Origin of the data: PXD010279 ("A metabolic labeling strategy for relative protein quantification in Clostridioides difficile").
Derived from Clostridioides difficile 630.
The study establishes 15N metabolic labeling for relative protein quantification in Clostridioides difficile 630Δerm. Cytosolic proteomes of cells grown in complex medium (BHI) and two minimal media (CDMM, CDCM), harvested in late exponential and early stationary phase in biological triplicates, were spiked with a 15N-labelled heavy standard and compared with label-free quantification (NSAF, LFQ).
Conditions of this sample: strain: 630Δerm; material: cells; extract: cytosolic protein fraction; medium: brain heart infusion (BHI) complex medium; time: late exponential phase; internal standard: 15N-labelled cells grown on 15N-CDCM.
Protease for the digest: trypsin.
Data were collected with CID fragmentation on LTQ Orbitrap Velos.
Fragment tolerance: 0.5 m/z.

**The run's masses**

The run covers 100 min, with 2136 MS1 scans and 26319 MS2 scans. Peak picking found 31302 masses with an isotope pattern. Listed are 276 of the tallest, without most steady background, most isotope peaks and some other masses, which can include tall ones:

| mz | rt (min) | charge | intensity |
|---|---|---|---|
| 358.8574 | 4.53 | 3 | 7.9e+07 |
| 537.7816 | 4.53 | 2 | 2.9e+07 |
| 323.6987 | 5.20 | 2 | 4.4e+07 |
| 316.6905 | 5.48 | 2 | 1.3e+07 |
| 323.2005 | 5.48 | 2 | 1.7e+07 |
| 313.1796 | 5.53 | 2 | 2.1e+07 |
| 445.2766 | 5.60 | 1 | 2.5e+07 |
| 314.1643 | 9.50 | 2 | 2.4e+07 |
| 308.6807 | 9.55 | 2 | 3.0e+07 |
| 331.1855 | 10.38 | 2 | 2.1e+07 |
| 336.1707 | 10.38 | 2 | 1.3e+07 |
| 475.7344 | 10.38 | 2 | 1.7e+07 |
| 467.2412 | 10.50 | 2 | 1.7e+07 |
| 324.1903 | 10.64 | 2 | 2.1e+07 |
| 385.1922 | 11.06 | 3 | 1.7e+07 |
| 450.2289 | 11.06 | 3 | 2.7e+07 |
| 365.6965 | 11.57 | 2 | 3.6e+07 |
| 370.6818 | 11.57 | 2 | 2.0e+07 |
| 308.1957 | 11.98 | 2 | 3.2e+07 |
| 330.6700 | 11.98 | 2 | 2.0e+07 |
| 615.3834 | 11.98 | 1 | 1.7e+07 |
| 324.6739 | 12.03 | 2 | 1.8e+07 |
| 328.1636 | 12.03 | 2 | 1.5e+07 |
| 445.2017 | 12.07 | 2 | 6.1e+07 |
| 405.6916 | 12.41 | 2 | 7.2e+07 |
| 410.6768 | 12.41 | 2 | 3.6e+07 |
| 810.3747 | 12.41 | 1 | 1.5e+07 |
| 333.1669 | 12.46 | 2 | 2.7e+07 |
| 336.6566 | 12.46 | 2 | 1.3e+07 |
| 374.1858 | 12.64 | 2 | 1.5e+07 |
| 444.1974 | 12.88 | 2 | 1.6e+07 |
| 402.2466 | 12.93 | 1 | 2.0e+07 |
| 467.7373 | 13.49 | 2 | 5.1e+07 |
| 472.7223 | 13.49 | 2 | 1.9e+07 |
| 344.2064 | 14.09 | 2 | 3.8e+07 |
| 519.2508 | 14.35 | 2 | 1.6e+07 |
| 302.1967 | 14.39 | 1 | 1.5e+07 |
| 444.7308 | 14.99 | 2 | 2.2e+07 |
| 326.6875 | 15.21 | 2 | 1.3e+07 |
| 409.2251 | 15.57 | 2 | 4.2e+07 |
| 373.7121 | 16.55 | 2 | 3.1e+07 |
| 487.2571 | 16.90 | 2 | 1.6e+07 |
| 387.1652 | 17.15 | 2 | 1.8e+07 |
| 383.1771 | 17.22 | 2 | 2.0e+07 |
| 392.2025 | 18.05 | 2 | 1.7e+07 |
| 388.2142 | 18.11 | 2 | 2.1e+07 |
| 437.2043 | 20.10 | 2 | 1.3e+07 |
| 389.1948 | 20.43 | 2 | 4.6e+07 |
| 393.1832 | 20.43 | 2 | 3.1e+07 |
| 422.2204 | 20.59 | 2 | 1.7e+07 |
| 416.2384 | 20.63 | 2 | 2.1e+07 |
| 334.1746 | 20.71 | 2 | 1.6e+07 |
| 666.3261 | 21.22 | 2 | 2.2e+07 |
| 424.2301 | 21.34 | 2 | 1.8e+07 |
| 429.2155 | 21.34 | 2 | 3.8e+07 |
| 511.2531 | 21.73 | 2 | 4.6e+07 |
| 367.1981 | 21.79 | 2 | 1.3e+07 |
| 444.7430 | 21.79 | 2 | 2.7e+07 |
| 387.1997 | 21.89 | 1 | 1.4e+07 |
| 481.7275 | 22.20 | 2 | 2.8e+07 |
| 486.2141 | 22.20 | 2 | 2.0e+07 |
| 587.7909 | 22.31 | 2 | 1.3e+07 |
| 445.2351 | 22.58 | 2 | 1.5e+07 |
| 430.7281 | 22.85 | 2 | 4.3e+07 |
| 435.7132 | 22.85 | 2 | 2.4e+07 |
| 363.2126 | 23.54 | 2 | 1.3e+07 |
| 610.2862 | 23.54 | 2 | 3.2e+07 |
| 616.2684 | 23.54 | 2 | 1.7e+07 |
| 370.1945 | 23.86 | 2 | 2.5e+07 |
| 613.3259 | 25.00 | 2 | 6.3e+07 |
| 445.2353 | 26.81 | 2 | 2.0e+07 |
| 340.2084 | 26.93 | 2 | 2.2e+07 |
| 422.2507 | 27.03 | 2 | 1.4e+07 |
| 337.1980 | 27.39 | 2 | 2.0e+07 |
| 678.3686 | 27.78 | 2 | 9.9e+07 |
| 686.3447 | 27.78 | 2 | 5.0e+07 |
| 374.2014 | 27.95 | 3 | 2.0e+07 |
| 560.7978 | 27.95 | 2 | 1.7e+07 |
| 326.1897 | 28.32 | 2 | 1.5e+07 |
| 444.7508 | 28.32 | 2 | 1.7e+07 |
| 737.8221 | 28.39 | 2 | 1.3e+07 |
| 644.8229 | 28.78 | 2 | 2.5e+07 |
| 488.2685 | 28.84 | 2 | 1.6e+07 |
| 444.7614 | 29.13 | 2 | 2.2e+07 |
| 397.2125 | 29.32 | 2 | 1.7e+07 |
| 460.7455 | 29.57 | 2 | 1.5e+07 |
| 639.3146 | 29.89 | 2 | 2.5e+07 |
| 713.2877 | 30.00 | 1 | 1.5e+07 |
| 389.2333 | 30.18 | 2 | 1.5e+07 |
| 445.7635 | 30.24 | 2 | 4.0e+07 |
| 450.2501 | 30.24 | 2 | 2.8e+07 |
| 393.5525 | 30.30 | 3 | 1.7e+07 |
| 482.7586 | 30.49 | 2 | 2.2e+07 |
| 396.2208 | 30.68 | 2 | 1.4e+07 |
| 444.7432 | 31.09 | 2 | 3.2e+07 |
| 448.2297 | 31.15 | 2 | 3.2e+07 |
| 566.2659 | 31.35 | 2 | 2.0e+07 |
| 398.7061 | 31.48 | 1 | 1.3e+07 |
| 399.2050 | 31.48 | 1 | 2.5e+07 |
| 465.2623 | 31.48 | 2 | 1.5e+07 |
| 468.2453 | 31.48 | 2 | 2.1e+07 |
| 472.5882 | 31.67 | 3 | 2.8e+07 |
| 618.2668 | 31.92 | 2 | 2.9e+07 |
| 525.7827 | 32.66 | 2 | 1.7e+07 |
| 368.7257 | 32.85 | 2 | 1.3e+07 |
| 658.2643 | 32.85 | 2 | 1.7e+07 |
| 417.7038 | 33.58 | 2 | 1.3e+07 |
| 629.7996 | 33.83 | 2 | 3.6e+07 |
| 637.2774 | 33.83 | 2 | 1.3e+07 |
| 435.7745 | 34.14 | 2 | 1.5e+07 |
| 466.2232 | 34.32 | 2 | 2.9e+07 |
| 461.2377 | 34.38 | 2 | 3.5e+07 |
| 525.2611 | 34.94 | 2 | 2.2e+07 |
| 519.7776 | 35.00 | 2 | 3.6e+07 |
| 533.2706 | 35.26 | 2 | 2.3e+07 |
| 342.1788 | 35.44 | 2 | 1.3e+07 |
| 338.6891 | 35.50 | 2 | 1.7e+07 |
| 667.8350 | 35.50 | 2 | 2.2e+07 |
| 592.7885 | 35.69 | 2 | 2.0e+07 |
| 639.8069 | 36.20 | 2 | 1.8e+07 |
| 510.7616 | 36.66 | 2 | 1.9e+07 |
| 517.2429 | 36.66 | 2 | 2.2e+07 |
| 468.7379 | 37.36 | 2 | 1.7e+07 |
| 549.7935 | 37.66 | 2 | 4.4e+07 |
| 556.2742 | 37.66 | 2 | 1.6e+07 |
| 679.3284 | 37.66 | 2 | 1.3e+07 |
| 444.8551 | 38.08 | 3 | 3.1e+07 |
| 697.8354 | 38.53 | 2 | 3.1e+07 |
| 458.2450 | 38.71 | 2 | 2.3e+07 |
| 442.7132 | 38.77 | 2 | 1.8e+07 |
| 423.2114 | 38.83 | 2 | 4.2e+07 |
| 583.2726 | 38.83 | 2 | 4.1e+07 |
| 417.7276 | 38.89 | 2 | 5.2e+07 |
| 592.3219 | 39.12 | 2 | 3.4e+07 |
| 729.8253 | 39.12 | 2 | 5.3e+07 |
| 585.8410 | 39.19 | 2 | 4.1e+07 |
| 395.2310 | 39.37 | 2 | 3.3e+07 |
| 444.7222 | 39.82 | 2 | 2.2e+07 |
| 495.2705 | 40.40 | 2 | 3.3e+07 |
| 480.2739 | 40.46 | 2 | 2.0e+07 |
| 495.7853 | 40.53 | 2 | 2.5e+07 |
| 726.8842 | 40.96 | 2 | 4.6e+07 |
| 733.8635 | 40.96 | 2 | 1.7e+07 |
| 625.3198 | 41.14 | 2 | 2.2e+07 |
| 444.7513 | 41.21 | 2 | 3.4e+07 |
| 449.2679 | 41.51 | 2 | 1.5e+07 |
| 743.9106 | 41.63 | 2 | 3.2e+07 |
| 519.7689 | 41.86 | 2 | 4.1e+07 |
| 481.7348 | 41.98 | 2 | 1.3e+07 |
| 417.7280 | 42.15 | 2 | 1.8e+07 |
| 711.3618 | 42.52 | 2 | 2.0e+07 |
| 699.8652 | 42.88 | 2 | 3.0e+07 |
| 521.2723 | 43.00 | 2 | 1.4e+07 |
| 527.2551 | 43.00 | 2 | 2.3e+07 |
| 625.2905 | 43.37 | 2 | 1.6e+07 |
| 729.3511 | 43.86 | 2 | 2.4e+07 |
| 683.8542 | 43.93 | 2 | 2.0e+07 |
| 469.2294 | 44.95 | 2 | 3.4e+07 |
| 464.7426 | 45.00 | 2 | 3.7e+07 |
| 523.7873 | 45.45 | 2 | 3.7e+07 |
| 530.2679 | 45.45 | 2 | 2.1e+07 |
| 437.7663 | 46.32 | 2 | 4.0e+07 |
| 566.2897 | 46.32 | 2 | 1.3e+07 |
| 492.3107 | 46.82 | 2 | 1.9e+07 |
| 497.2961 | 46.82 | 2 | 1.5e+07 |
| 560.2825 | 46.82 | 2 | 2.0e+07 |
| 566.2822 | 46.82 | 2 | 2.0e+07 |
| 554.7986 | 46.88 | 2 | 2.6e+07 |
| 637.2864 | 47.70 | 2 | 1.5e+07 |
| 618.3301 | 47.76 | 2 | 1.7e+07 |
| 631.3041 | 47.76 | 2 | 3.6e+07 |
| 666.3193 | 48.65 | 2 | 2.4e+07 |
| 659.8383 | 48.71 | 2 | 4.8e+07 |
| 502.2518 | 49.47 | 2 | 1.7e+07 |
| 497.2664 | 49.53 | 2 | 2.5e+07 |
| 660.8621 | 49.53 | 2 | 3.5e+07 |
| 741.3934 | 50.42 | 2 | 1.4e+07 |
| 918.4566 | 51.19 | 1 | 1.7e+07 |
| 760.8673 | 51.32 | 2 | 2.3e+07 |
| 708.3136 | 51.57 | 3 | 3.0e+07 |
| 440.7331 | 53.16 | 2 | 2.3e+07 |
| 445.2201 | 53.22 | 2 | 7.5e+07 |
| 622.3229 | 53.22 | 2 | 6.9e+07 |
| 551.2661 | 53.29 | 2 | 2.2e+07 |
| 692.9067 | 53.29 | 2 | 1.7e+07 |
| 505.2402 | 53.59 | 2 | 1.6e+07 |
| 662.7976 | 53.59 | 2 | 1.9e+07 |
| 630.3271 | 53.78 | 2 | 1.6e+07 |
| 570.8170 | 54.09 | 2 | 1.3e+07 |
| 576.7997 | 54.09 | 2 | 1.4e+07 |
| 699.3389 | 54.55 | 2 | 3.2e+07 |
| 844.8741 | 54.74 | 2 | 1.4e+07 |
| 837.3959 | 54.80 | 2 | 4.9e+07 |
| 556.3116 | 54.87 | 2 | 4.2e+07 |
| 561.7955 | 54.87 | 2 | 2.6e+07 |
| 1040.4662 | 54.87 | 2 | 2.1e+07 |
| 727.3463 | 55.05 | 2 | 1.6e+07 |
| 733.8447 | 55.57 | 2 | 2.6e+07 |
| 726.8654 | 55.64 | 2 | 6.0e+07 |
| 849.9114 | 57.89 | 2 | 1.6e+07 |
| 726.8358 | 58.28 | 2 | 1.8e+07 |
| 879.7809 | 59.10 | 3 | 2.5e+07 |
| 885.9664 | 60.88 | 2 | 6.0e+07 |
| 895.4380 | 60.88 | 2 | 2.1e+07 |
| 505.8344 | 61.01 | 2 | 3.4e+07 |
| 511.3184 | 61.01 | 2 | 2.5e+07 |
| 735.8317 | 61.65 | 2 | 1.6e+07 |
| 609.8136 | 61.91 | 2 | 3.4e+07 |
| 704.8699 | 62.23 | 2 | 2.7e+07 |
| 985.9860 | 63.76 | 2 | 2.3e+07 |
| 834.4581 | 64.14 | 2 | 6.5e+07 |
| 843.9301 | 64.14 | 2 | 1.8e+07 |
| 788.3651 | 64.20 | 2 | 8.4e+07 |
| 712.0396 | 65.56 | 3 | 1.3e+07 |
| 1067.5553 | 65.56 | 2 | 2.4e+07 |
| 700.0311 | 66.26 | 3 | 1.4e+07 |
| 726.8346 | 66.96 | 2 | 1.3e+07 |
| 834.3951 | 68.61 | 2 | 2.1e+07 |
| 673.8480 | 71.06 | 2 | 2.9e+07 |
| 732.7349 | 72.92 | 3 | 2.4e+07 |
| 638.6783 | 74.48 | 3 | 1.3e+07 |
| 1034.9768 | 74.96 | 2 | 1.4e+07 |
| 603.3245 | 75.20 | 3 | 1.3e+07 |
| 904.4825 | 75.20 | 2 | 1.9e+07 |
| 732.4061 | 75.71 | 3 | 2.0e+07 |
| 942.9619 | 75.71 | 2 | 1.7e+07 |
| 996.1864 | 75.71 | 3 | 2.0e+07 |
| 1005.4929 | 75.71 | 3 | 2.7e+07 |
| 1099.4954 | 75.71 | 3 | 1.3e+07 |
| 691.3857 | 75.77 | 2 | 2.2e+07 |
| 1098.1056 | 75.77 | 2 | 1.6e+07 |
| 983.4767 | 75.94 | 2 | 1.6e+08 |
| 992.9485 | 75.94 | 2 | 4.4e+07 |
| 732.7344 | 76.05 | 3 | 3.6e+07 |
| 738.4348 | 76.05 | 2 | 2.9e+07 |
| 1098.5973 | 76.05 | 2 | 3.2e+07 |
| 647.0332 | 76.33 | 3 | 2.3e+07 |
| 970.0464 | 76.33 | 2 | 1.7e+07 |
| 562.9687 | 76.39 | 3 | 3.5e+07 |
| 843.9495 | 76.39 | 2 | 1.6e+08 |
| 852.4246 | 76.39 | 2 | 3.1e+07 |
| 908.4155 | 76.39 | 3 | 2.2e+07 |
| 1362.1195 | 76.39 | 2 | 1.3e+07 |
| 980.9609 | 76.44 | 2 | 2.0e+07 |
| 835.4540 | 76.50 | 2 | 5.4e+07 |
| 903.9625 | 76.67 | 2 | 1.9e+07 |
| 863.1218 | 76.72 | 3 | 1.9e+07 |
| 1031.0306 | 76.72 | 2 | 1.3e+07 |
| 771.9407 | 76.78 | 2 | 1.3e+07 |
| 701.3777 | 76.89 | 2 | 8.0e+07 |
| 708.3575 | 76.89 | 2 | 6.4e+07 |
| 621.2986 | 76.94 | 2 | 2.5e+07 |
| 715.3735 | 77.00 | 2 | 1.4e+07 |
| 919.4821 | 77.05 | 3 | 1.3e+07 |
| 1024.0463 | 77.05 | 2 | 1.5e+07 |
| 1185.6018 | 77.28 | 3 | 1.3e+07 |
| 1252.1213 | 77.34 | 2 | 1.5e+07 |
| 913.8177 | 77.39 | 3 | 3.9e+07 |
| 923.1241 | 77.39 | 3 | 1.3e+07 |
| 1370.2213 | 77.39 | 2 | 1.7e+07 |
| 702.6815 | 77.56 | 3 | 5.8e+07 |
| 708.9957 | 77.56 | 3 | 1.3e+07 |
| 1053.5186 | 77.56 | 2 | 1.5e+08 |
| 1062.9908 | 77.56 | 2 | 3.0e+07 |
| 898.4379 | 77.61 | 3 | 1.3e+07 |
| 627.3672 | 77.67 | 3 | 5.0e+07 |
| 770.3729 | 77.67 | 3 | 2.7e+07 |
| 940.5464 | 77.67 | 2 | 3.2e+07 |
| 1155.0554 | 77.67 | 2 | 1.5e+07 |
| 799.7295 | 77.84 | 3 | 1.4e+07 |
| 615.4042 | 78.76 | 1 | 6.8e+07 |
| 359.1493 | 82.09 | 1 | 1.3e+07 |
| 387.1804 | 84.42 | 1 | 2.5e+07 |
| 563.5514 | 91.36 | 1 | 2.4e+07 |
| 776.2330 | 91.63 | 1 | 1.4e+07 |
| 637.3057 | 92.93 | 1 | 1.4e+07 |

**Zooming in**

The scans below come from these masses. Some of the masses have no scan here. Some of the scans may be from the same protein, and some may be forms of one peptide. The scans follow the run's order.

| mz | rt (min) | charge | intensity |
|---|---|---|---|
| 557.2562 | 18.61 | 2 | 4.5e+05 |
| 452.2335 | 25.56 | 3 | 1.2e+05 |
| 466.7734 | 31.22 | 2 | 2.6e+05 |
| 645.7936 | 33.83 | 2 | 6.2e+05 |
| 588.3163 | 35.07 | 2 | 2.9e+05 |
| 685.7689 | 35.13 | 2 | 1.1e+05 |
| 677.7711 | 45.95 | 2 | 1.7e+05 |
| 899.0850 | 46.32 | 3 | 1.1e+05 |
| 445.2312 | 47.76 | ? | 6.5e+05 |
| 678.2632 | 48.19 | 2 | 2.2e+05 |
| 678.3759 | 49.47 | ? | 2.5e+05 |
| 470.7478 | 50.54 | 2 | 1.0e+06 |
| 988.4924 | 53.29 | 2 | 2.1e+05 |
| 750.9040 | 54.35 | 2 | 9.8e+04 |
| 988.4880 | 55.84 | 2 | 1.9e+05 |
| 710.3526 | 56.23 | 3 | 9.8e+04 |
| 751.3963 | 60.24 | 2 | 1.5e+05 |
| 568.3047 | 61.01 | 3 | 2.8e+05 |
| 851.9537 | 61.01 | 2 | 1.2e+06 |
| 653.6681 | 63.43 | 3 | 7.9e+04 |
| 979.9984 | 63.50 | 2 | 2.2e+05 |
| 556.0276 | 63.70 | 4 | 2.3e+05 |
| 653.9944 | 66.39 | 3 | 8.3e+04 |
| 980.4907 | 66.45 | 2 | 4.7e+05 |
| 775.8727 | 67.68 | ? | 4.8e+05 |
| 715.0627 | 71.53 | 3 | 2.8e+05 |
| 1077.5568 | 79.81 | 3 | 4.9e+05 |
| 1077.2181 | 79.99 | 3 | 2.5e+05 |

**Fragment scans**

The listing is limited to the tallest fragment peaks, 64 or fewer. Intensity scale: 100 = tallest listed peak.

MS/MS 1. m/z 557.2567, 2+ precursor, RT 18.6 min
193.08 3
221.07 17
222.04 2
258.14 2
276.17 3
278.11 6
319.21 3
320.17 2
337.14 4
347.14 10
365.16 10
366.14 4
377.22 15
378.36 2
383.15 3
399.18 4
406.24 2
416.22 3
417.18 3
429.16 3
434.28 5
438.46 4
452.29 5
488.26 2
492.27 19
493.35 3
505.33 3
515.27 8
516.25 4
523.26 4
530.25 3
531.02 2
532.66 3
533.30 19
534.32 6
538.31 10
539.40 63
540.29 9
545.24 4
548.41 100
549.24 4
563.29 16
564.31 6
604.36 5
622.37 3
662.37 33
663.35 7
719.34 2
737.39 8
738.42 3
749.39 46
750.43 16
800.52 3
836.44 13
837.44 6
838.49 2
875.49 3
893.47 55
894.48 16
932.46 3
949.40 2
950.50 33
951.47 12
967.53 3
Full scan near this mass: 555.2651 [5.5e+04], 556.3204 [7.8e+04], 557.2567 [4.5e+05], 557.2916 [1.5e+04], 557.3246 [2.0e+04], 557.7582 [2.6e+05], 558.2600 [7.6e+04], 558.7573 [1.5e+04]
ID: YGGSSVADTEK [high]
Peaks accounted for: 548.41 [precursor-H2O(2+)]; 893.47 [y9]; 749.39 [y7]; 662.37 [y6]; 950.50 [y10]; 533.30 [b6-H2O]; 492.27 [y4]; 221.07 [b2]; 563.29 [y5]; 750.43 [y7 13C]; 894.48 [y9 13C]; 377.22 [y3]; 836.44 [y8]; 951.47 [y10 13C]; 347.14 [b4-H2O]; 365.16 [b4]; 737.39 [b8]; 663.35 [y6 13C]; 534.32 [b6-H2O 13C]; 278.11 [b3]; 837.44 [y8 13C]; 564.31 [y5 13C]; 434.28 [b5-H2O]; 452.29 [b5]; 604.36 [b7-H2O]; 523.26 [a6]; 337.14 [a4]; 545.24 [y5-H2O]; 967.53 [b10]; 493.35 [y4 13C]; 193.08 [a2]; 738.42 [b8 13C]; 622.37 [b7]; 276.17 [y2]; 875.49 [y9-H2O]; 932.46 [y10-H2O]; 949.40 [b10-H2O]; 258.14 [y2-H2O]; 719.34 [b8-H2O]; 378.36 [y3 13C]

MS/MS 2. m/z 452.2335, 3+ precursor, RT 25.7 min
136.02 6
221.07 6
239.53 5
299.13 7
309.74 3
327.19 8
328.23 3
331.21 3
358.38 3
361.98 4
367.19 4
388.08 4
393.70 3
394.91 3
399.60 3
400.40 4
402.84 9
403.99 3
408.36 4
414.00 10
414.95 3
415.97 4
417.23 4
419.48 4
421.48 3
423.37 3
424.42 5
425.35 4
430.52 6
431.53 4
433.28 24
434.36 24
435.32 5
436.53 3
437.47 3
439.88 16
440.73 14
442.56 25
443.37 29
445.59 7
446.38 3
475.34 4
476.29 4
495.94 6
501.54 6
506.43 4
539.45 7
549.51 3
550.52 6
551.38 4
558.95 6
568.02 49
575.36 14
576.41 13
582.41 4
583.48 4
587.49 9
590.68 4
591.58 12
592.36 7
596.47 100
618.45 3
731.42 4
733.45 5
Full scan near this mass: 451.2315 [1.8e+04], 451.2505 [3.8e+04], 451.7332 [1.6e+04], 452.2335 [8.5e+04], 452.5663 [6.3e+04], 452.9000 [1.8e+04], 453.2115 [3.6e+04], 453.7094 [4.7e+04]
Compared with scan 1, the neutral mass is about 241.18 Da heavier. Shared peaks include scan 1's b2. Shifted by that mass: scan 1's y3 to 618.45 (y5 here), y4 to 733.45 (y6 here).
ID: YGGSSVADTEKIK [high]
Peaks accounted for: 596.47 [y12(2+)]; 568.02 [y11(2+)]; 443.37 [y8-H2O(2+)]; 402.84 [y7(2+)]; 587.49 [y12-H2O(2+)]; 221.07 [b2]; 733.45 [y6]; 618.45 [y5]

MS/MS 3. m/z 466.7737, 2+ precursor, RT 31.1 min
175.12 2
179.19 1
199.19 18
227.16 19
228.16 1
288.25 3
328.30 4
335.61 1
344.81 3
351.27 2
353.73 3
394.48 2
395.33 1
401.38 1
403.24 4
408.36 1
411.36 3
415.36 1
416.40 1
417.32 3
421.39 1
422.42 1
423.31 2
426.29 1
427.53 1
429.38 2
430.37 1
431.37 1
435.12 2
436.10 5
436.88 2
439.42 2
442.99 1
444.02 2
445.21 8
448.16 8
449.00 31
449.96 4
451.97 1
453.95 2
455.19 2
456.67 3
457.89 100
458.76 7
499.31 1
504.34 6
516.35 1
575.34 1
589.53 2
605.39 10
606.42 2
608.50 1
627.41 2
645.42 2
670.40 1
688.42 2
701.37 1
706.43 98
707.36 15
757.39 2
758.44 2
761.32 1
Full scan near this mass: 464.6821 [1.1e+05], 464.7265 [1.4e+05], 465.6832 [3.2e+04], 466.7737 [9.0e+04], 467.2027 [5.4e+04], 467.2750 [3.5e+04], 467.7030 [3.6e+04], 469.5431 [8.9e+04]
ID: LITTSEIR [high]
Peaks accounted for: 457.89 [precursor-H2O(2+)]; 706.43 [y6]; 227.16 [b2]; 199.19 [a2]; 707.36 [y6 13C]; 605.39 [y5]; 504.34 [y4]; 328.30 [b3]; 353.73 [y6(2+)]; 417.32 [y3]; 411.36 [b4-H2O]; 288.25 [y2]; 627.41 [b6-H2O]; 606.42 [y5 13C]

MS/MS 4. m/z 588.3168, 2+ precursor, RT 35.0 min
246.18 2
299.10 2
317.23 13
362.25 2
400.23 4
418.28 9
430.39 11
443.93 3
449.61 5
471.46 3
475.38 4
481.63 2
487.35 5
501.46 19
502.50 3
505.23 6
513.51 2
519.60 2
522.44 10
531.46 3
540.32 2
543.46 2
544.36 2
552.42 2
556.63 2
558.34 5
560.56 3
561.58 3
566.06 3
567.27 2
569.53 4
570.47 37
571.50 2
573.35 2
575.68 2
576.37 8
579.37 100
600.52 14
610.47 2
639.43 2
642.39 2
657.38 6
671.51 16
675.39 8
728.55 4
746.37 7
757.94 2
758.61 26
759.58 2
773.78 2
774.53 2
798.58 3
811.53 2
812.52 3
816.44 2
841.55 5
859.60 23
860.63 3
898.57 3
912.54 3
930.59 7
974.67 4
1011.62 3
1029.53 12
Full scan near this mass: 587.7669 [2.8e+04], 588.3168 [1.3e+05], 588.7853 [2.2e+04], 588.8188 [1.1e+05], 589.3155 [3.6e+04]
ID: GGSDTSAVALAVK [high]
Peaks accounted for: 579.37 [precursor-H2O(2+)]; 758.61 [y8]; 859.60 [y9]; 501.46 [y5]; 671.51 [y7]; 600.52 [y6]; 317.23 [b4]; 1029.53 [b12]; 430.39 [y4]; 522.44 [y11-H2O(2+)]; 418.28 [b5]; 576.37 [b7]; 675.39 [b8]; 746.37 [b9]; 930.59 [b11]; 657.38 [b8-H2O]; 505.23 [b6]; 558.34 [b7-H2O]; 487.35 [b6-H2O]; 400.23 [b5-H2O]; 974.67 [y10]; 728.55 [b9-H2O]; 912.54 [b11-H2O]; 531.46 [y11(2+)]; 1011.62 [b12-H2O]; 860.63 [y9 13C]; 502.50 [y5 13C]; 246.18 [y2]; 759.58 [y8 13C]

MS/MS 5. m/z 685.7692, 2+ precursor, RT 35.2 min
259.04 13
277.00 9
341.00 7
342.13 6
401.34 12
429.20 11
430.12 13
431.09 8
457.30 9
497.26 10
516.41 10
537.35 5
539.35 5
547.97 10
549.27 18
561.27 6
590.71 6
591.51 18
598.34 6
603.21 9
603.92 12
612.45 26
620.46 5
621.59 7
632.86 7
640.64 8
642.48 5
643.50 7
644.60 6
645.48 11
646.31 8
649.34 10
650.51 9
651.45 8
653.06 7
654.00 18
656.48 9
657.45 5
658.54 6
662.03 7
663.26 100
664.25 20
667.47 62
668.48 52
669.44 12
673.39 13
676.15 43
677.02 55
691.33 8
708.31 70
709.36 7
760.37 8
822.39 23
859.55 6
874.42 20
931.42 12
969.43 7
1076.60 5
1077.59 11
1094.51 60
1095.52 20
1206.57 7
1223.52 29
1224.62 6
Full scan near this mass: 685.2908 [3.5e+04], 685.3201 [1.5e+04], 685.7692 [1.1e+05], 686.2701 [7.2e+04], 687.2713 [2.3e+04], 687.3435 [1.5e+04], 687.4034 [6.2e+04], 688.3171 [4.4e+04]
ID: WQSM(ox)NPNGYEE [high]
Peaks accounted for: 663.26 [b5]; 708.31 [y6]; 1094.51 [b9]; 677.02 [precursor-H2O(2+)]; 1223.52 [b10]; 822.39 [y7]; 664.25 [b5 13C]; 1095.52 [b9 13C]; 874.42 [b7]; 549.27 [b4]; 259.04 [y2-H2O]; 931.42 [b8]; 497.26 [y4]; 277.00 [y2]; 760.37 [b6]; 691.33 [y6-NH3]; 709.36 [y6 13C]; 969.43 [y8]; 1206.57 [b10-NH3]; 1224.62 [b10 13C]; 1076.60 [b9-H2O]

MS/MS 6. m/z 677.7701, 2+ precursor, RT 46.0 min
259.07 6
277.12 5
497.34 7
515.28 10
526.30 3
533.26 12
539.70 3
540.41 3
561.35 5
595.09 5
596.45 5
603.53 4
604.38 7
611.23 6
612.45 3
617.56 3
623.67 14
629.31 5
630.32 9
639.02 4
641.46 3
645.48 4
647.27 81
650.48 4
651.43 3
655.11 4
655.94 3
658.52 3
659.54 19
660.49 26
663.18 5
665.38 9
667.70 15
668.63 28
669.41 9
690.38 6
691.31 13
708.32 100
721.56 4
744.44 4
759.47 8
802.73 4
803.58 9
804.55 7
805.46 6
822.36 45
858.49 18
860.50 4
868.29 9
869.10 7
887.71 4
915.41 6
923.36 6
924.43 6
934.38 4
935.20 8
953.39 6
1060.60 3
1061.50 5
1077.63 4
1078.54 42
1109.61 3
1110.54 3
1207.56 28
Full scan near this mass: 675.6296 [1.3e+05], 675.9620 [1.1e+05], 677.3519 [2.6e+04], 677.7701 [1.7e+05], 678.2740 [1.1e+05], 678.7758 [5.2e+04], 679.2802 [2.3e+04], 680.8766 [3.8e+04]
Against scan 5, this peptide measures about 16.00 Da lighter. Shared peaks include that scan's y2, y4, y6 and y7. Shifted by that mass: scan 5's b4 to 533.26, b5 to 647.27, b6 to 744.44, b7 to 858.49, b8 to 915.41.
ID: WQSMNPNGYEE [high]
Peaks accounted for: 708.32 [y6]; 647.27 [b5]; 822.36 [y7]; 1078.54 [b9]; 1207.56 [b10]; 668.63 [precursor-H2O(2+)]; 858.49 [b7]; 691.31 [y6-NH3]; 533.26 [b4]; 515.28 [b4-H2O]; 630.32 [b5-NH3]; 497.34 [y4]; 690.38 [y6-H2O]; 953.39 [y8]; 915.41 [b8]; 259.07 [y2-H2O]; 611.23 [y5]; 1061.50 [b9-NH3]; 277.12 [y2]; 629.31 [b5-H2O]; 744.44 [b6]

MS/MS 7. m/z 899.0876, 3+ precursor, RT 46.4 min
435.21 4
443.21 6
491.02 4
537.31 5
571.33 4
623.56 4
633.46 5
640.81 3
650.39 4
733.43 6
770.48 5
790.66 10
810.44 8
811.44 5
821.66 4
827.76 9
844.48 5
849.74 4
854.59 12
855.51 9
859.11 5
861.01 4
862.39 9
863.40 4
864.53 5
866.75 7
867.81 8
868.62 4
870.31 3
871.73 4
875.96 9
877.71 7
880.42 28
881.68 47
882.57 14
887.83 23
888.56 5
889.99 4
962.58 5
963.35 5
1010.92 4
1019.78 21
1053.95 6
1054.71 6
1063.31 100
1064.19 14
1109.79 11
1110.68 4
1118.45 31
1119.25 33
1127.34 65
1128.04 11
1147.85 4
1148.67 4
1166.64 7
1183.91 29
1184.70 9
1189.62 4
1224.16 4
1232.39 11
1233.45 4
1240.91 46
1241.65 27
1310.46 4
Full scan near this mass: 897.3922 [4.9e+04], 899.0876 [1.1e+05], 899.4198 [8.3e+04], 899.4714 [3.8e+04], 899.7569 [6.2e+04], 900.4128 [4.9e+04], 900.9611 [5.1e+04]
ID: SQNLQSNNTEGENLGESDIKNFEK [high]
Peaks accounted for: 1063.31 [y19(2+)]; 1127.34 [y20(2+)]; 1240.91 [y22(2+)]; 1183.91 [y21(2+)]; 1019.78 [y18(2+)]; 1128.04 [b21-H2O(2+)]; 1109.79 [y9]; 790.66 [y14(2+)]; 827.76 [y22(3+)]; 1166.64 [y10]; 443.21 [b4]; 537.31 [y4]; 571.33 [b5]; 1110.68 [y9 13C]

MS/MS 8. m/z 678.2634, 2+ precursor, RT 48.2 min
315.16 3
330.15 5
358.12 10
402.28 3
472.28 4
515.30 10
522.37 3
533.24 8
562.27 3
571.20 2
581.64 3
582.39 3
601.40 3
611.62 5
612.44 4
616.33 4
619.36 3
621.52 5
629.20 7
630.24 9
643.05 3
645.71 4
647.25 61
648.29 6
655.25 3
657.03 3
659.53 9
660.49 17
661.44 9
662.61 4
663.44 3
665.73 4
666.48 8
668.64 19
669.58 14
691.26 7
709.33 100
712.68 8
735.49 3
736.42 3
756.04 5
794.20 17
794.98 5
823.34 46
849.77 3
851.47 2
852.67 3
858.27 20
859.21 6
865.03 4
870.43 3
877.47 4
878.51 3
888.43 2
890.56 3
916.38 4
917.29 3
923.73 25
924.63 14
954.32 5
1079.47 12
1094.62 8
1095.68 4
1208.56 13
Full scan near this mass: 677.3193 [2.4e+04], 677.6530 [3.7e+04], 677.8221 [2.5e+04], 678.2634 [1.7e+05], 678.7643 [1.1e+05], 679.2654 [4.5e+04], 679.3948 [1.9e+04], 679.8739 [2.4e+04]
Against scan 5, the neutral mass is about 15.01 Da lighter. Moved by the same mass: that scan's b8 to 916.38, b9 to 1079.47, b10 to 1208.56, y8 to 954.32.
ID: WQSMNPN(deam)GYEE [high]
Peaks accounted for: 709.33 [y6]; 647.25 [b5]; 823.34 [y7]; 1208.56 [b10]; 1079.47 [b9]; 515.30 [b4-H2O]; 630.24 [b5-NH3]; 533.24 [b4]; 629.20 [b5-H2O]; 691.26 [y6-H2O]; 648.29 [b5 13C]; 954.32 [y8]; 916.38 [b8]; 402.28 [b3]; 315.16 [b2]; 888.43 [a8]

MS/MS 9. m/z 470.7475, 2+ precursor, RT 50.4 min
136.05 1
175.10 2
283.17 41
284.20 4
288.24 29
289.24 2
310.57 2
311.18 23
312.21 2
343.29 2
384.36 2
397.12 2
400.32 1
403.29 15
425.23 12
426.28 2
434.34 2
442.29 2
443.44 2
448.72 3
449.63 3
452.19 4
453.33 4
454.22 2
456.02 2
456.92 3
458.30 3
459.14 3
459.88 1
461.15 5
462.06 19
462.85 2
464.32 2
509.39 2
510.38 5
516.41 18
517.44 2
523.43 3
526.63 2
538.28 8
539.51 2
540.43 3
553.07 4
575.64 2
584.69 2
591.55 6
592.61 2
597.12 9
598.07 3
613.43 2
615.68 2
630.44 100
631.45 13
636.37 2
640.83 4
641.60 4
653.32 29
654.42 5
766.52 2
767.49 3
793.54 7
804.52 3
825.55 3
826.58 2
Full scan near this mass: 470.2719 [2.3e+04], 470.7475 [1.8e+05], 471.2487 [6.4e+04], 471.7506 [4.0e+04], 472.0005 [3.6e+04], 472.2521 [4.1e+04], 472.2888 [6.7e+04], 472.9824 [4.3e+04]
ID: FYNIDIR [high]
Peaks accounted for: 630.44 [y5]; 283.17 [a2]; 653.32 [b5]; 288.24 [y2]; 311.18 [b2]; 462.06 [precursor-H2O(2+)]; 516.41 [y4]; 403.29 [y3]; 631.45 [y5 13C]; 425.23 [b3]; 538.28 [b4]; 793.54 [y6]; 654.42 [b5 13C]; 636.37 [b5-NH3]; 613.43 [y5-NH3]; 766.52 [b6]; 426.28 [b3 13C]; 517.44 [y4 13C]

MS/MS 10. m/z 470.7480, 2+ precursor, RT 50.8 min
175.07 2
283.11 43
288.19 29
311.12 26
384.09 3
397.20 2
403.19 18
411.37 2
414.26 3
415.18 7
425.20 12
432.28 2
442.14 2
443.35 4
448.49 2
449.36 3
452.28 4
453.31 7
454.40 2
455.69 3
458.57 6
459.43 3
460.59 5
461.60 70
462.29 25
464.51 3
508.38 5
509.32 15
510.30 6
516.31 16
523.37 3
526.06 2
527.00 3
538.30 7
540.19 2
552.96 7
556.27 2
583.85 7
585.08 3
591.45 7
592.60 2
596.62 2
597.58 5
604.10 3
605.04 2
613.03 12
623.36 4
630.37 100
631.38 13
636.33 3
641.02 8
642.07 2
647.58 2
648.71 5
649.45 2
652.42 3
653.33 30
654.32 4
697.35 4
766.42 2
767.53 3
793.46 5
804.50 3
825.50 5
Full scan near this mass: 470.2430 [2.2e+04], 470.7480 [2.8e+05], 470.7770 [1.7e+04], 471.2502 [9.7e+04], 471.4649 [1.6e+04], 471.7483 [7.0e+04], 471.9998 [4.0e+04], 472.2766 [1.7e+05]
Same precursor as scan 9 and at about the same time. The peaks in common include that scan's b4, b5, b6, y2, y3, y4, y5 and y6.
ID: FYNIDIR [high]
Peaks accounted for: 630.37 [y5]; 461.60 [precursor-H2O(2+)]; 283.11 [a2]; 653.33 [b5]; 288.19 [y2]; 311.12 [b2]; 403.19 [y3]; 516.31 [y4]; 631.38 [y5 13C]; 425.20 [b3]; 538.30 [b4]; 793.46 [y6]; 654.32 [b5 13C]; 636.33 [b5-NH3]; 766.42 [b6]; 175.07 [y1]

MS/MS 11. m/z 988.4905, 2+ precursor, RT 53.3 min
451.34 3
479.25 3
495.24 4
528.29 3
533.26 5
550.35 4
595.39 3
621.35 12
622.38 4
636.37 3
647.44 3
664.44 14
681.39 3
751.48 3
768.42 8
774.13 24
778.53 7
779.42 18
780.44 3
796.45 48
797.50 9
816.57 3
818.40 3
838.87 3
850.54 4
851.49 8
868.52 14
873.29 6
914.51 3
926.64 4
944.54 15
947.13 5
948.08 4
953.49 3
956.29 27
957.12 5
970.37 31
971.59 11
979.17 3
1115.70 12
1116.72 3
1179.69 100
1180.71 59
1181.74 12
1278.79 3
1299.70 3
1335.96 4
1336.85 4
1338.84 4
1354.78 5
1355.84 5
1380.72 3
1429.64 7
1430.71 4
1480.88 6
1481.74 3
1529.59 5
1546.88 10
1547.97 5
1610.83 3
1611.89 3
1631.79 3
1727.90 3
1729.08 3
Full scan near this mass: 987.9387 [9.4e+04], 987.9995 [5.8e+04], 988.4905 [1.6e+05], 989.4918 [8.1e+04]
ID: IGEEPN(deam)GVPSNLM(ox)PYITK [medium]; or IGEEPNGVPSNLM(ox)PYITK as its M+1 isotope [very low]
Peaks accounted for, taking the likeliest candidate: 1179.69 [y10]; 1180.71 [y10 13C]; 779.42 [b8-H2O]; 621.35 [y5]; 768.42 [y6]; 622.38 [y5 13C]; 953.49 [a10]; 1278.79 [y11]; 681.39 [b7-NH3]; 751.48 [y6-NH3]

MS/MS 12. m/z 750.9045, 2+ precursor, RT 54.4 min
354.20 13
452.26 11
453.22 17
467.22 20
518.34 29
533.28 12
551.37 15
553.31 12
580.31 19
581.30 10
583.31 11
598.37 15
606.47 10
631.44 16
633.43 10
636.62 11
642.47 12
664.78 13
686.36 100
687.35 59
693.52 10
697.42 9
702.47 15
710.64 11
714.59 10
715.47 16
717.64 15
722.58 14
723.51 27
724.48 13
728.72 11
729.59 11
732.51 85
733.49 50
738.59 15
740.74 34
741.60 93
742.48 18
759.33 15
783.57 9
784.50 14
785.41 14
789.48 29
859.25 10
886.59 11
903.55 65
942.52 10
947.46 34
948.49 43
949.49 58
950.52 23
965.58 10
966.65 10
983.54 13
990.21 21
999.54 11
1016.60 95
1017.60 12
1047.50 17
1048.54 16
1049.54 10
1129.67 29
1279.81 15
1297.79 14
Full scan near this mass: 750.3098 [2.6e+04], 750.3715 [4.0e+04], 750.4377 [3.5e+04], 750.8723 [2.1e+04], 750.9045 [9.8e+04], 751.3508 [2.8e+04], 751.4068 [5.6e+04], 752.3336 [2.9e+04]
ID: ENGAILNSALSQVGK [high]
Peaks accounted for: 686.36 [y14(2+)]; 1016.60 [y10]; 741.60 [precursor-H2O(2+)]; 903.55 [y9]; 1129.67 [y11]; 789.48 [y8]; 518.34 [y5]; 467.22 [b5-H2O]; 580.31 [b6-H2O]; 631.44 [y6]; 702.47 [y7]; 598.37 [b6]; 1297.79 [b13]; 983.54 [b10]; 354.20 [b4-H2O]; 1017.60 [y10 13C]; 452.26 [y9(2+)]; 999.54 [y10-NH3]; 965.58 [b10-H2O]

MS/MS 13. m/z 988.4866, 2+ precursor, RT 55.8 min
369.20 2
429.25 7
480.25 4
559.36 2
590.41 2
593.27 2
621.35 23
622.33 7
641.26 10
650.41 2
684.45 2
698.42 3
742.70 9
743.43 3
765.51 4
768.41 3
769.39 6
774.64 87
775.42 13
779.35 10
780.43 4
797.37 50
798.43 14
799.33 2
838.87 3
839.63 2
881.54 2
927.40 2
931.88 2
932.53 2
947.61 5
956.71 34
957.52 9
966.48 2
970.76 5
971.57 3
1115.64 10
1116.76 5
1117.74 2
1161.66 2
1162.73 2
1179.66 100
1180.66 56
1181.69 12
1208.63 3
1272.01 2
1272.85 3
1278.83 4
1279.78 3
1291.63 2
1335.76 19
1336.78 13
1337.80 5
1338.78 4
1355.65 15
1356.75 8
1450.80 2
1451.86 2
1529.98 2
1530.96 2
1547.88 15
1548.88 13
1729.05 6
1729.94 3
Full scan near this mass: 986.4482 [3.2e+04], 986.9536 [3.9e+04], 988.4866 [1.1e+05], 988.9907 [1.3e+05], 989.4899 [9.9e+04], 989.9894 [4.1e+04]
ID: IGEEPN(deam)GVPSNLM(ox)PYITK [high]
Peaks accounted for: 1179.66 [y10]; 774.64 [y14(2+)]; 1180.66 [y10 13C]; 797.37 [b8]; 621.35 [y5]; 1335.76 [y12]; 1547.88 [y14]; 1355.65 [b13]; 798.43 [b8 13C]; 1336.78 [y12 13C]; 1548.88 [y14 13C]; 779.35 [b8-H2O]; 641.26 [b6]; 1356.75 [b13 13C]; 429.25 [b4]; 622.33 [y5 13C]; 769.39 [a8]; 1729.05 [b16]; 1278.83 [y11]; 765.51 [y14-H2O(2+)]; 698.42 [b7]; 1729.94 [b16 13C]; 1208.63 [b12]; 768.41 [y6]; 1279.78 [y11 13C]; 838.87 [y15(2+)]; 1162.73 [y10-NH3]; 1451.86 [y13 13C]; 1450.80 [y13]; 881.54 [y7]; 1161.66 [y10-H2O]

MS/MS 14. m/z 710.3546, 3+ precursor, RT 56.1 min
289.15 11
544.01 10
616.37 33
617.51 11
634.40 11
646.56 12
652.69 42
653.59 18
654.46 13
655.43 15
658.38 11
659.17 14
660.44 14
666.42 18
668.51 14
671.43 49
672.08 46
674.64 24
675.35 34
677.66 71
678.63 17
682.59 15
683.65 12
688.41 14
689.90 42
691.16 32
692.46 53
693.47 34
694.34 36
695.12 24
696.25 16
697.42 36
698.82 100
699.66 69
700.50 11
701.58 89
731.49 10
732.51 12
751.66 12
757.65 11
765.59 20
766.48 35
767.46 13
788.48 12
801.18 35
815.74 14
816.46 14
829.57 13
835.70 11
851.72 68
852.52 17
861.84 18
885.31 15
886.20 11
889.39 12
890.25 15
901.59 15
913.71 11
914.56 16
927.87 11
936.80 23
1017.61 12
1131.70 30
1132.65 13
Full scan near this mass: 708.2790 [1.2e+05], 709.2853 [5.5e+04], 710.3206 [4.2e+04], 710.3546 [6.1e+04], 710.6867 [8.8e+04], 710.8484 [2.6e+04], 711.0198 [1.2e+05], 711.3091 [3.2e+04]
ID: not identified

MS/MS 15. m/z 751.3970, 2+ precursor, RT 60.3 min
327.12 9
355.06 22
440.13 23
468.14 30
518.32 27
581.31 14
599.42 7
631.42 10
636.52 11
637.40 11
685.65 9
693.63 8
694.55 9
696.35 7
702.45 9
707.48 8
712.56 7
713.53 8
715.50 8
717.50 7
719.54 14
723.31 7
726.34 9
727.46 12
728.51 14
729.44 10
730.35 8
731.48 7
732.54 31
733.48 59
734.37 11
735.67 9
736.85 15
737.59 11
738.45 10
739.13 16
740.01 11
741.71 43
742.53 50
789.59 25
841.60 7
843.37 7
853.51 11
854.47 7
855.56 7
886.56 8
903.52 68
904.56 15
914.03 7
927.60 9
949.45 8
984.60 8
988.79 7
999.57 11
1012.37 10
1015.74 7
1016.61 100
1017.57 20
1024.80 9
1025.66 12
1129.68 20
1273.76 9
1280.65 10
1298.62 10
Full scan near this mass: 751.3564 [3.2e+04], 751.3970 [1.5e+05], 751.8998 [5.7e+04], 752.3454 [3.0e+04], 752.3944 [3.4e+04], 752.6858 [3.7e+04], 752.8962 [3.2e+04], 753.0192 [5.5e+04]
Compared with scan 12, the neutral mass is about 0.99 Da heavier. Recurring here: that scan's y5, y6, y7, y8, y9, y10 and y11.
ID: EN(deam)GAILNSALSQVGK [fairly high]
Peaks accounted for: 1016.61 [y10]; 903.52 [y9]; 742.53 [precursor-H2O(2+)]; 468.14 [b5-H2O]; 518.32 [y5]; 789.59 [y8]; 355.06 [b4-H2O]; 1129.68 [y11]; 1017.57 [y10 13C]; 904.56 [y9 13C]; 581.31 [b6-H2O]; 853.51 [b9-H2O]; 999.57 [y10-NH3]; 631.42 [y6]; 1280.65 [b13-H2O]; 1298.62 [b13]; 702.45 [y7]; 984.60 [b10]; 696.35 [b7-NH3]; 599.42 [b6]; 843.37 [a9]

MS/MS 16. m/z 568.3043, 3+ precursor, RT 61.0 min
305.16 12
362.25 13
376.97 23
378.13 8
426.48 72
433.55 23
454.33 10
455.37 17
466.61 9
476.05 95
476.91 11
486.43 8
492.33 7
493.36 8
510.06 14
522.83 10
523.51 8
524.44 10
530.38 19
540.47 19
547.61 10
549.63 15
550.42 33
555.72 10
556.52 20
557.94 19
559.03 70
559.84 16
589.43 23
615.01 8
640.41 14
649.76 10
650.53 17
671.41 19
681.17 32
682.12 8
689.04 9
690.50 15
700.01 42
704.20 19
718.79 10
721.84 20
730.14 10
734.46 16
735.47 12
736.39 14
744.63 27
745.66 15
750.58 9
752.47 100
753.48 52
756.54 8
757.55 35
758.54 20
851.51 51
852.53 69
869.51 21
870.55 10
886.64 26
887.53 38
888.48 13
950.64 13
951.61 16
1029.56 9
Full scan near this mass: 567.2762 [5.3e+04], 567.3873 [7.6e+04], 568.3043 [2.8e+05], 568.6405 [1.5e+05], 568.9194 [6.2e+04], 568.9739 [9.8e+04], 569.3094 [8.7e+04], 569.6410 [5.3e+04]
ID: LEENPGLVVYNLGTGK [high]
Peaks accounted for: 752.47 [y7]; 476.05 [y9(2+)]; 426.48 [y8(2+)]; 852.53 [b8]; 851.51 [y8]; 700.01 [b13(2+)]; 589.43 [y6]; 671.41 [b12(2+)]; 557.94 [b10(2+)]; 951.61 [b9]; 734.46 [y7-H2O]; 736.39 [b7-NH3]; 640.41 [b6]; 950.64 [y9]; 362.25 [y4]; 305.16 [y3]; 750.58 [b14(2+)]; 486.43 [b4]; 615.01 [b11(2+)]

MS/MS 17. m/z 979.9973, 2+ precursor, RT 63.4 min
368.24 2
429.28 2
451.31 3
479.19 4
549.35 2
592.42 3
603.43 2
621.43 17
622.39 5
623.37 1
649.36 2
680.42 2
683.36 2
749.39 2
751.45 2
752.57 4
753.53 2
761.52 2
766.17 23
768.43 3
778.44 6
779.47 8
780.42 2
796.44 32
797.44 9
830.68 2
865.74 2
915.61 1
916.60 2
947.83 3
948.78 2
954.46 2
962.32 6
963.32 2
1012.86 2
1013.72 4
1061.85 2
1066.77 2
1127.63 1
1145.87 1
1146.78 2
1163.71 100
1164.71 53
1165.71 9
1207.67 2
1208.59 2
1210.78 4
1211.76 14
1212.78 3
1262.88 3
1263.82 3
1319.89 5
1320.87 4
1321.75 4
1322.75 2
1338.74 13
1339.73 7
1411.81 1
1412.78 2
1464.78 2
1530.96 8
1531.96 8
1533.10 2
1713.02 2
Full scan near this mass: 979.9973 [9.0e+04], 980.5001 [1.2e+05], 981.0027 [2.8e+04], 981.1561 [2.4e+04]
Against scan 13, this peptide measures about 16.98 Da lighter. The peaks in common include that scan's y5. Shifted by that mass, divided by the ion's charge: that scan's b13 to 1338.74, y14 to 1530.96, y14(2+) to 766.17, y15(2+) to 830.68.
ID: IGEEPNGVPSNLMPYITK [high]
Peaks accounted for: 1163.71 [y10]; 1164.71 [y10 13C]; 796.44 [b8]; 766.17 [y14(2+)]; 621.43 [y5]; 1338.74 [b13]; 797.44 [b8 13C]; 779.47 [b8-NH3]; 1530.96 [y14]; 1531.96 [y14 13C]; 1339.73 [b13 13C]; 778.44 [b8-H2O]; 1319.89 [y12]; 752.57 [y6]; 1321.75 [b13-NH3]; 1262.88 [y11]; 768.43 [a8]; 1263.82 [y11 13C]; 780.42 [b8-NH3 13C]; 1207.67 [b12]; 830.68 [y15(2+)]; 865.74 [y7]; 1208.59 [b12 13C]; 753.53 [y6 13C]; 1322.75 [b13-NH3 13C]

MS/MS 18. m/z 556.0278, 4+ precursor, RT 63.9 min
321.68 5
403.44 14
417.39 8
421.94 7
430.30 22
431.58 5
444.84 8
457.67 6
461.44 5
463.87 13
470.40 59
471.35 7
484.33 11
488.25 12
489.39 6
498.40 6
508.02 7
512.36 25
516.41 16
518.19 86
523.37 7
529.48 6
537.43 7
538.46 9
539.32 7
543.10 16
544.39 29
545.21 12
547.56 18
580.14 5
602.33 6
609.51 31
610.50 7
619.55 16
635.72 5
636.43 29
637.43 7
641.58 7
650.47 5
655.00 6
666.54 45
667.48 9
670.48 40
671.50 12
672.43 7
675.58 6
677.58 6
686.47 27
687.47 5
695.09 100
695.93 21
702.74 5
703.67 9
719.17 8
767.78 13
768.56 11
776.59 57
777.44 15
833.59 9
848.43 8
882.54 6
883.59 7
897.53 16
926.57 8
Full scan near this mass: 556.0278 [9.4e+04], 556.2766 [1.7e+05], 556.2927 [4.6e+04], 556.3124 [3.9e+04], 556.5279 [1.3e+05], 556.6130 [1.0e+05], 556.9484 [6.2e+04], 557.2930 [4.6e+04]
ID: LKELSVYGNDYPTHDGTGVR [high]
Peaks accounted for: 695.09 [y13(2+)]; 518.19 [y14(3+)]; 470.40 [y9(2+)]; 776.59 [y14(2+)]; 666.54 [y12(2+)]; 670.48 [b6]; 609.51 [y11(2+)]; 463.87 [y13(3+)]; 671.50 [b6 13C]; 484.33 [b4]; 833.59 [b7]; 703.67 [y19(3+)]; 444.84 [y12(3+)]

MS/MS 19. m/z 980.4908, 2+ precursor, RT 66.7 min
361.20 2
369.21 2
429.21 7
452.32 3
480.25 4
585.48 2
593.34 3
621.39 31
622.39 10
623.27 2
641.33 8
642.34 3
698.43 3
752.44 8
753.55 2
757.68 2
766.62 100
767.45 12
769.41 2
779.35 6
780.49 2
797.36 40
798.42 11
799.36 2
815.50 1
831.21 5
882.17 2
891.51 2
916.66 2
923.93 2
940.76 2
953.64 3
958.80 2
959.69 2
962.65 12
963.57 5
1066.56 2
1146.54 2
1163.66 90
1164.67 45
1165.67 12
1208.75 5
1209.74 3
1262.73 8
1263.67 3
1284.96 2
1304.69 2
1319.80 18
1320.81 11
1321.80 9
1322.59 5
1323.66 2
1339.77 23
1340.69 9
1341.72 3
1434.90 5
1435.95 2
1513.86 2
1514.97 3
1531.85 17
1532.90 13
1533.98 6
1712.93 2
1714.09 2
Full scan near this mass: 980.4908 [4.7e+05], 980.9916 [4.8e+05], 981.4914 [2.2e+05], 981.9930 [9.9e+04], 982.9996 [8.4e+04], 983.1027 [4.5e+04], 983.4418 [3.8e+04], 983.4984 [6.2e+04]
Against scan 17, this peptide measures about 0.99 Da heavier. Shared peaks include scan 17's y5, y6, y10, y11, y12 and y14(2+).
ID: IGEEPN(deam)GVPSNLMPYITK [high]
Peaks accounted for: 766.62 [y14(2+)]; 1163.66 [y10]; 1164.67 [y10 13C]; 797.36 [b8]; 621.39 [y5]; 1339.77 [b13]; 1319.80 [y12]; 1531.85 [y14]; 1532.90 [y14 13C]; 962.65 [y8-NH3]; 1320.81 [y12 13C]; 798.42 [b8 13C]; 622.39 [y5 13C]; 1340.69 [b13 13C]; 1262.73 [y11]; 752.44 [y6]; 641.33 [b6]; 429.21 [b4]; 779.35 [b8-H2O]; 831.21 [y15(2+)]; 1208.75 [b12]; 1434.90 [y13]; 1209.74 [b12 13C]; 698.43 [b7]; 642.34 [b6 13C]; 1263.67 [y11 13C]; 1712.93 [b16]; 769.41 [a8]; 1714.09 [b16 13C]; 753.55 [y6 13C]; 1435.95 [y13 13C]; 1513.86 [y14-H2O]

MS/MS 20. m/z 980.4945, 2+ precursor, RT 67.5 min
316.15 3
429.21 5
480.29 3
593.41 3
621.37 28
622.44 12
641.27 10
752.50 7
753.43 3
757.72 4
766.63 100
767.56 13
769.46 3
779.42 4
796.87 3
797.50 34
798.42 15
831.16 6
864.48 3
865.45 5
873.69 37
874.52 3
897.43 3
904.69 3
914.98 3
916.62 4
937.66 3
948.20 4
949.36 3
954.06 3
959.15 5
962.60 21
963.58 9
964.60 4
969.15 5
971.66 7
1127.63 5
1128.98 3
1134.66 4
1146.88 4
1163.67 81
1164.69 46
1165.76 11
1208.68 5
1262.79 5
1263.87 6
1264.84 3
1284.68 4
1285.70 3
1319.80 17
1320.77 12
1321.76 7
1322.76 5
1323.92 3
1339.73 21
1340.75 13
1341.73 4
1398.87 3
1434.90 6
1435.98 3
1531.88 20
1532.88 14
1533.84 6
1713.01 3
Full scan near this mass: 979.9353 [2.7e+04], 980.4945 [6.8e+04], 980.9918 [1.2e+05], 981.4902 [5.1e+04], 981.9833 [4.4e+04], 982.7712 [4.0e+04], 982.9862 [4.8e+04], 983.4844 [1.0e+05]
The same precursor as scan 19. Recurring here: that scan's y6, y10, y11, y12, y13, y14, y14(2+) and y15(2+).
ID: IGEEPN(deam)GVPSNLMPYITK [high]
Peaks accounted for: 766.63 [y14(2+)]; 1163.67 [y10]; 1164.69 [y10 13C]; 797.50 [b8]; 621.37 [y5]; 962.60 [y8-NH3]; 1339.73 [b13]; 1531.88 [y14]; 1319.80 [y12]; 798.42 [b8 13C]; 1532.88 [y14 13C]; 1340.75 [b13 13C]; 1320.77 [y12 13C]; 622.44 [y5 13C]; 641.27 [b6]; 971.66 [precursor-H2O(2+)]; 752.50 [y6]; 1434.90 [y13]; 831.16 [y15(2+)]; 865.45 [y7]; 1208.68 [b12]; 1262.79 [y11]; 429.21 [b4]; 779.42 [b8-H2O]; 1435.98 [y13 13C]; 1713.01 [b16]; 769.46 [a8]; 753.43 [y6 13C]

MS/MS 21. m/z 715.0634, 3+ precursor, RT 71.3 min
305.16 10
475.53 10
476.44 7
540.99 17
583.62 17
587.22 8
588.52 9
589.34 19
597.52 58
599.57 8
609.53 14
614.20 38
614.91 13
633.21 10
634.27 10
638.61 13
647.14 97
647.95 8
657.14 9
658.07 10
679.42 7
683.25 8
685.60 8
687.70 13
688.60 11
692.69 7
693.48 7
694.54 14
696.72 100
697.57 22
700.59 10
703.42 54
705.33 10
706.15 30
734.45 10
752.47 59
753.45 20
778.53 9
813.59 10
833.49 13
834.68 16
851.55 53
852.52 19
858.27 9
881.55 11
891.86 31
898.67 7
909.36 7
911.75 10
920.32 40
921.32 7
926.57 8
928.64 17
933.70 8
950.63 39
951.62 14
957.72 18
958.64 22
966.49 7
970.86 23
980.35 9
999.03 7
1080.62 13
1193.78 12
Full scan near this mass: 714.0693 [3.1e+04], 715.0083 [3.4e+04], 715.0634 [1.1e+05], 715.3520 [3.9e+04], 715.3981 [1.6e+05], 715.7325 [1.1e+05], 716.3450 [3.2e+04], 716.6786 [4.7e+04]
Compared with scan 16, the neutral mass is about 440.28 Da heavier. The peaks in common include scan 16's y3, y6, y7, y8 and y9. Shifted by that mass, divided by the ion's charge: that scan's b4 to 926.57 (b8 here), b6 to 1080.62 (b10 here), b12(2+) to 891.86 (b16(2+) here), b13(2+) to 920.32 (b17(2+) here), b14(2+) to 970.86 (b18(2+) here).
ID: ALQKLEENPGLVVYNLGTGK [high]
Peaks accounted for: 696.72 [b13(2+)]; 647.14 [b12(2+)]; 752.47 [y7]; 597.52 [b11(2+)]; 851.55 [y8]; 920.32 [b17(2+)]; 950.63 [y9]; 891.86 [b16(2+)]; 970.86 [b18(2+)]; 753.45 [y7 13C]; 589.34 [y6]; 852.52 [y8 13C]; 540.99 [b10(2+)]; 609.53 [y12(2+)]; 951.62 [y9 13C]; 687.70 [b13-H2O(2+)]; 1080.62 [b10]; 833.49 [y8-H2O]; 1193.78 [b11]; 734.45 [y7-H2O]; 475.53 [y5]; 305.16 [y3]; 980.35 [y18(2+)]; 588.52 [b11-H2O(2+)]; 926.57 [b8]; 933.70 [y9-NH3]; 999.03 [b19(2+)]; 898.67 [a8]

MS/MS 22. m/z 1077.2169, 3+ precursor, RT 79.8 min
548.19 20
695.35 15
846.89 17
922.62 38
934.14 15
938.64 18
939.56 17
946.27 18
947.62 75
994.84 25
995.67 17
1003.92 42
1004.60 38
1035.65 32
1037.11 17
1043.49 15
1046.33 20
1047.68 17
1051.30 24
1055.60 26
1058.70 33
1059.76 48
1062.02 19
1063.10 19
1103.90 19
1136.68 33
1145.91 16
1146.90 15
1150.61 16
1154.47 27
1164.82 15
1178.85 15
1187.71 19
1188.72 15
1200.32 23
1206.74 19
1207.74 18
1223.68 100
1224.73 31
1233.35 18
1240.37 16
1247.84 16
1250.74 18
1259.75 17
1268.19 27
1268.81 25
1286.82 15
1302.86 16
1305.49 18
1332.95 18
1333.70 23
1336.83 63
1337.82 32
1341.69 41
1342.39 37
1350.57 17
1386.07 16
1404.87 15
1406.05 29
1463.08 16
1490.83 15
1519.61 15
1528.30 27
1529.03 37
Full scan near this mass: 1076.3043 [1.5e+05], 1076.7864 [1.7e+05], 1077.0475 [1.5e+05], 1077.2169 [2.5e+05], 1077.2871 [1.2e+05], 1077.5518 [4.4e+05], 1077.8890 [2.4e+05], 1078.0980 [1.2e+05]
ID: AVGESVEKPIEYYSNNLISTLNLFELMR [fairly high]
Peaks accounted for: 1223.68 [y10]; 947.62 [b17(2+)]; 1336.83 [y11]; 1003.92 [b18(2+)]; 1341.69 [b24(2+)]; 922.62 [y7]; 1136.68 [y9]; 1337.82 [y11 13C]; 1035.65 [y8]; 1224.73 [y10 13C]; 1268.19 [b23(2+)]; 1528.30 [b27(2+)]; 1046.33 [y17(2+)]; 1206.74 [y20-H2O(2+) or y10-NH3]; 938.64 [b17-H2O(2+)]; 1332.95 [b24-H2O(2+)]; 1047.68 [b19(2+)]; 1463.08 [b26(2+)]; 1302.86 [b12]; 695.35 [y5]

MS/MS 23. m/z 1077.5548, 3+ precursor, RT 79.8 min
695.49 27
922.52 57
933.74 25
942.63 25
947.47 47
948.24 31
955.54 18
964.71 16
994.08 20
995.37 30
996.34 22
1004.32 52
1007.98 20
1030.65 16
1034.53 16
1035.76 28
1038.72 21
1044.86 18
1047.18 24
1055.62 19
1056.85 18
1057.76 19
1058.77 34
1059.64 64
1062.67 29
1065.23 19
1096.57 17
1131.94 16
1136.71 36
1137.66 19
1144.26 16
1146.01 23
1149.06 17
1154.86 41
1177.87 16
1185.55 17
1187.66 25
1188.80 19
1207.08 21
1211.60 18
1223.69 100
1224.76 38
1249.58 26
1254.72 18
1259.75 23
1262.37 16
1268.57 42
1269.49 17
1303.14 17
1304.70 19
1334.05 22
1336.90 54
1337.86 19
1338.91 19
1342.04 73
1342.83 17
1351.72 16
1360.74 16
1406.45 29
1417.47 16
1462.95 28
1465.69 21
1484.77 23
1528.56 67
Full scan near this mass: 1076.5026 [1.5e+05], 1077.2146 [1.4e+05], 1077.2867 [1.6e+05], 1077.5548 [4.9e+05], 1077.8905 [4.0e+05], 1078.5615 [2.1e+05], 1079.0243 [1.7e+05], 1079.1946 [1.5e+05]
ID: AVGESVEKPIEYYSNNLISTLNLFELMR as its M+1 isotope [fairly high]
Peaks accounted for: 1223.69 [y10]; 1342.04 [b24(2+)]; 1528.56 [b27(2+)]; 922.52 [y7]; 1336.90 [y11]; 1004.32 [b18(2+)]; 947.47 [b17(2+)]; 1268.57 [b23(2+)]; 1154.86 [b21(2+)]; 1224.76 [y10 13C]; 1136.71 [y9]; 1406.45 [b25(2+)]; 1462.95 [b26(2+)]; 1035.76 [y8]; 695.49 [y5]; 1465.69 [b13]; 1038.72 [b19-H2O(2+)]; 1337.86 [y11 13C]; 1137.66 [y9 13C]; 1211.60 [b22(2+)]; 964.71 [y16(2+)]

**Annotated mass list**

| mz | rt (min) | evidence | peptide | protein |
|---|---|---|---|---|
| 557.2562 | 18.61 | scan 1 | YGGSSVADTEK | lysC |
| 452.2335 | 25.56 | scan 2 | YGGSSVADTEKIK | lysC |
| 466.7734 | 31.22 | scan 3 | LITTSEIR | lysC |
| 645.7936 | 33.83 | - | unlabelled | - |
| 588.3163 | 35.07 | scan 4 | GGSDTSAVALAVK | lysC |
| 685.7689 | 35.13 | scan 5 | WQSM(ox)NPNGYEE | galE |
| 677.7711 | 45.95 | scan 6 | WQSMNPNGYEE | galE |
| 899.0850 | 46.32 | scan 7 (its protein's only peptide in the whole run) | SQNLQSNNTEGENLGESDIKNFEK | Ca++-chelating serine protease,SCP-like extracellular domain protein (Q18BW2) (rests on one peptide) |
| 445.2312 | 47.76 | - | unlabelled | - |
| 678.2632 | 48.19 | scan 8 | WQSMNPN(deam)GYEE | galE |
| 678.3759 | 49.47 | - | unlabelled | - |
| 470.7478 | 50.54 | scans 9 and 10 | FYNIDIR | galE |
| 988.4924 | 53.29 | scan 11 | IGEEPN(deam)GVPSNLM(ox)PYITK (uncertain) | galE |
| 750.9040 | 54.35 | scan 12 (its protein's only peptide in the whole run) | ENGAILNSALSQVGK | Hydantoinase (X1W3M5) (rests on one peptide) |
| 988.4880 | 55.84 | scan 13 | IGEEPN(deam)GVPSNLM(ox)PYITK | galE |
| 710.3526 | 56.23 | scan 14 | unlabelled | - |
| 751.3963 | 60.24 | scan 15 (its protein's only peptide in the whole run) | EN(deam)GAILNSALSQVGK | Hydantoinase (X1W3M5) (rests on one peptide) |
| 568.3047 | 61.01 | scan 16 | LEENPGLVVYNLGTGK | galE |
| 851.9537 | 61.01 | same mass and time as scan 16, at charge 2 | LEENPGLVVYNLGTGK | galE |
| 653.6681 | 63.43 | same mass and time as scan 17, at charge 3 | IGEEPNGVPSNLMPYITK | galE |
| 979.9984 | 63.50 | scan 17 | IGEEPNGVPSNLMPYITK | galE |
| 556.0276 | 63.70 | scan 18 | LKELSVYGNDYPTHDGTGVR | galE |
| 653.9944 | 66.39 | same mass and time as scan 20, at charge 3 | IGEEPN(deam)GVPSNLMPYITK | galE |
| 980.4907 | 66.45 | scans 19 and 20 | IGEEPN(deam)GVPSNLMPYITK | galE |
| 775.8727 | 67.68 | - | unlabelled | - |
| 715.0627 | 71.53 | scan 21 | ALQKLEENPGLVVYNLGTGK | galE |
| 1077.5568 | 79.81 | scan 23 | AVGESVEKPIEYYSNNLISTLNLFELMR as its M+1 isotope | galE |
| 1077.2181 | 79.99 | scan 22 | AVGESVEKPIEYYSNNLISTLNLFELMR | galE |

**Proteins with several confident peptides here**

- Scans 1, 2, 3 and 4: 4 peptides of Aspartokinase (lysC, Q188C0). These scans cover residues 8-20, 151-163 and 367-374 of its 397 residues.
- Scans 5, 6, 8, 9, 10, 11, 13, 16, 17, 18, 19, 20, 21, 22 and 23: 7 peptides of UDP-glucose 4-epimerase (galE, Q183E8). These scans cover residues 54-60, 85-112, 188-205, 211-230, 245-264 and 327-337 of its 337 residues.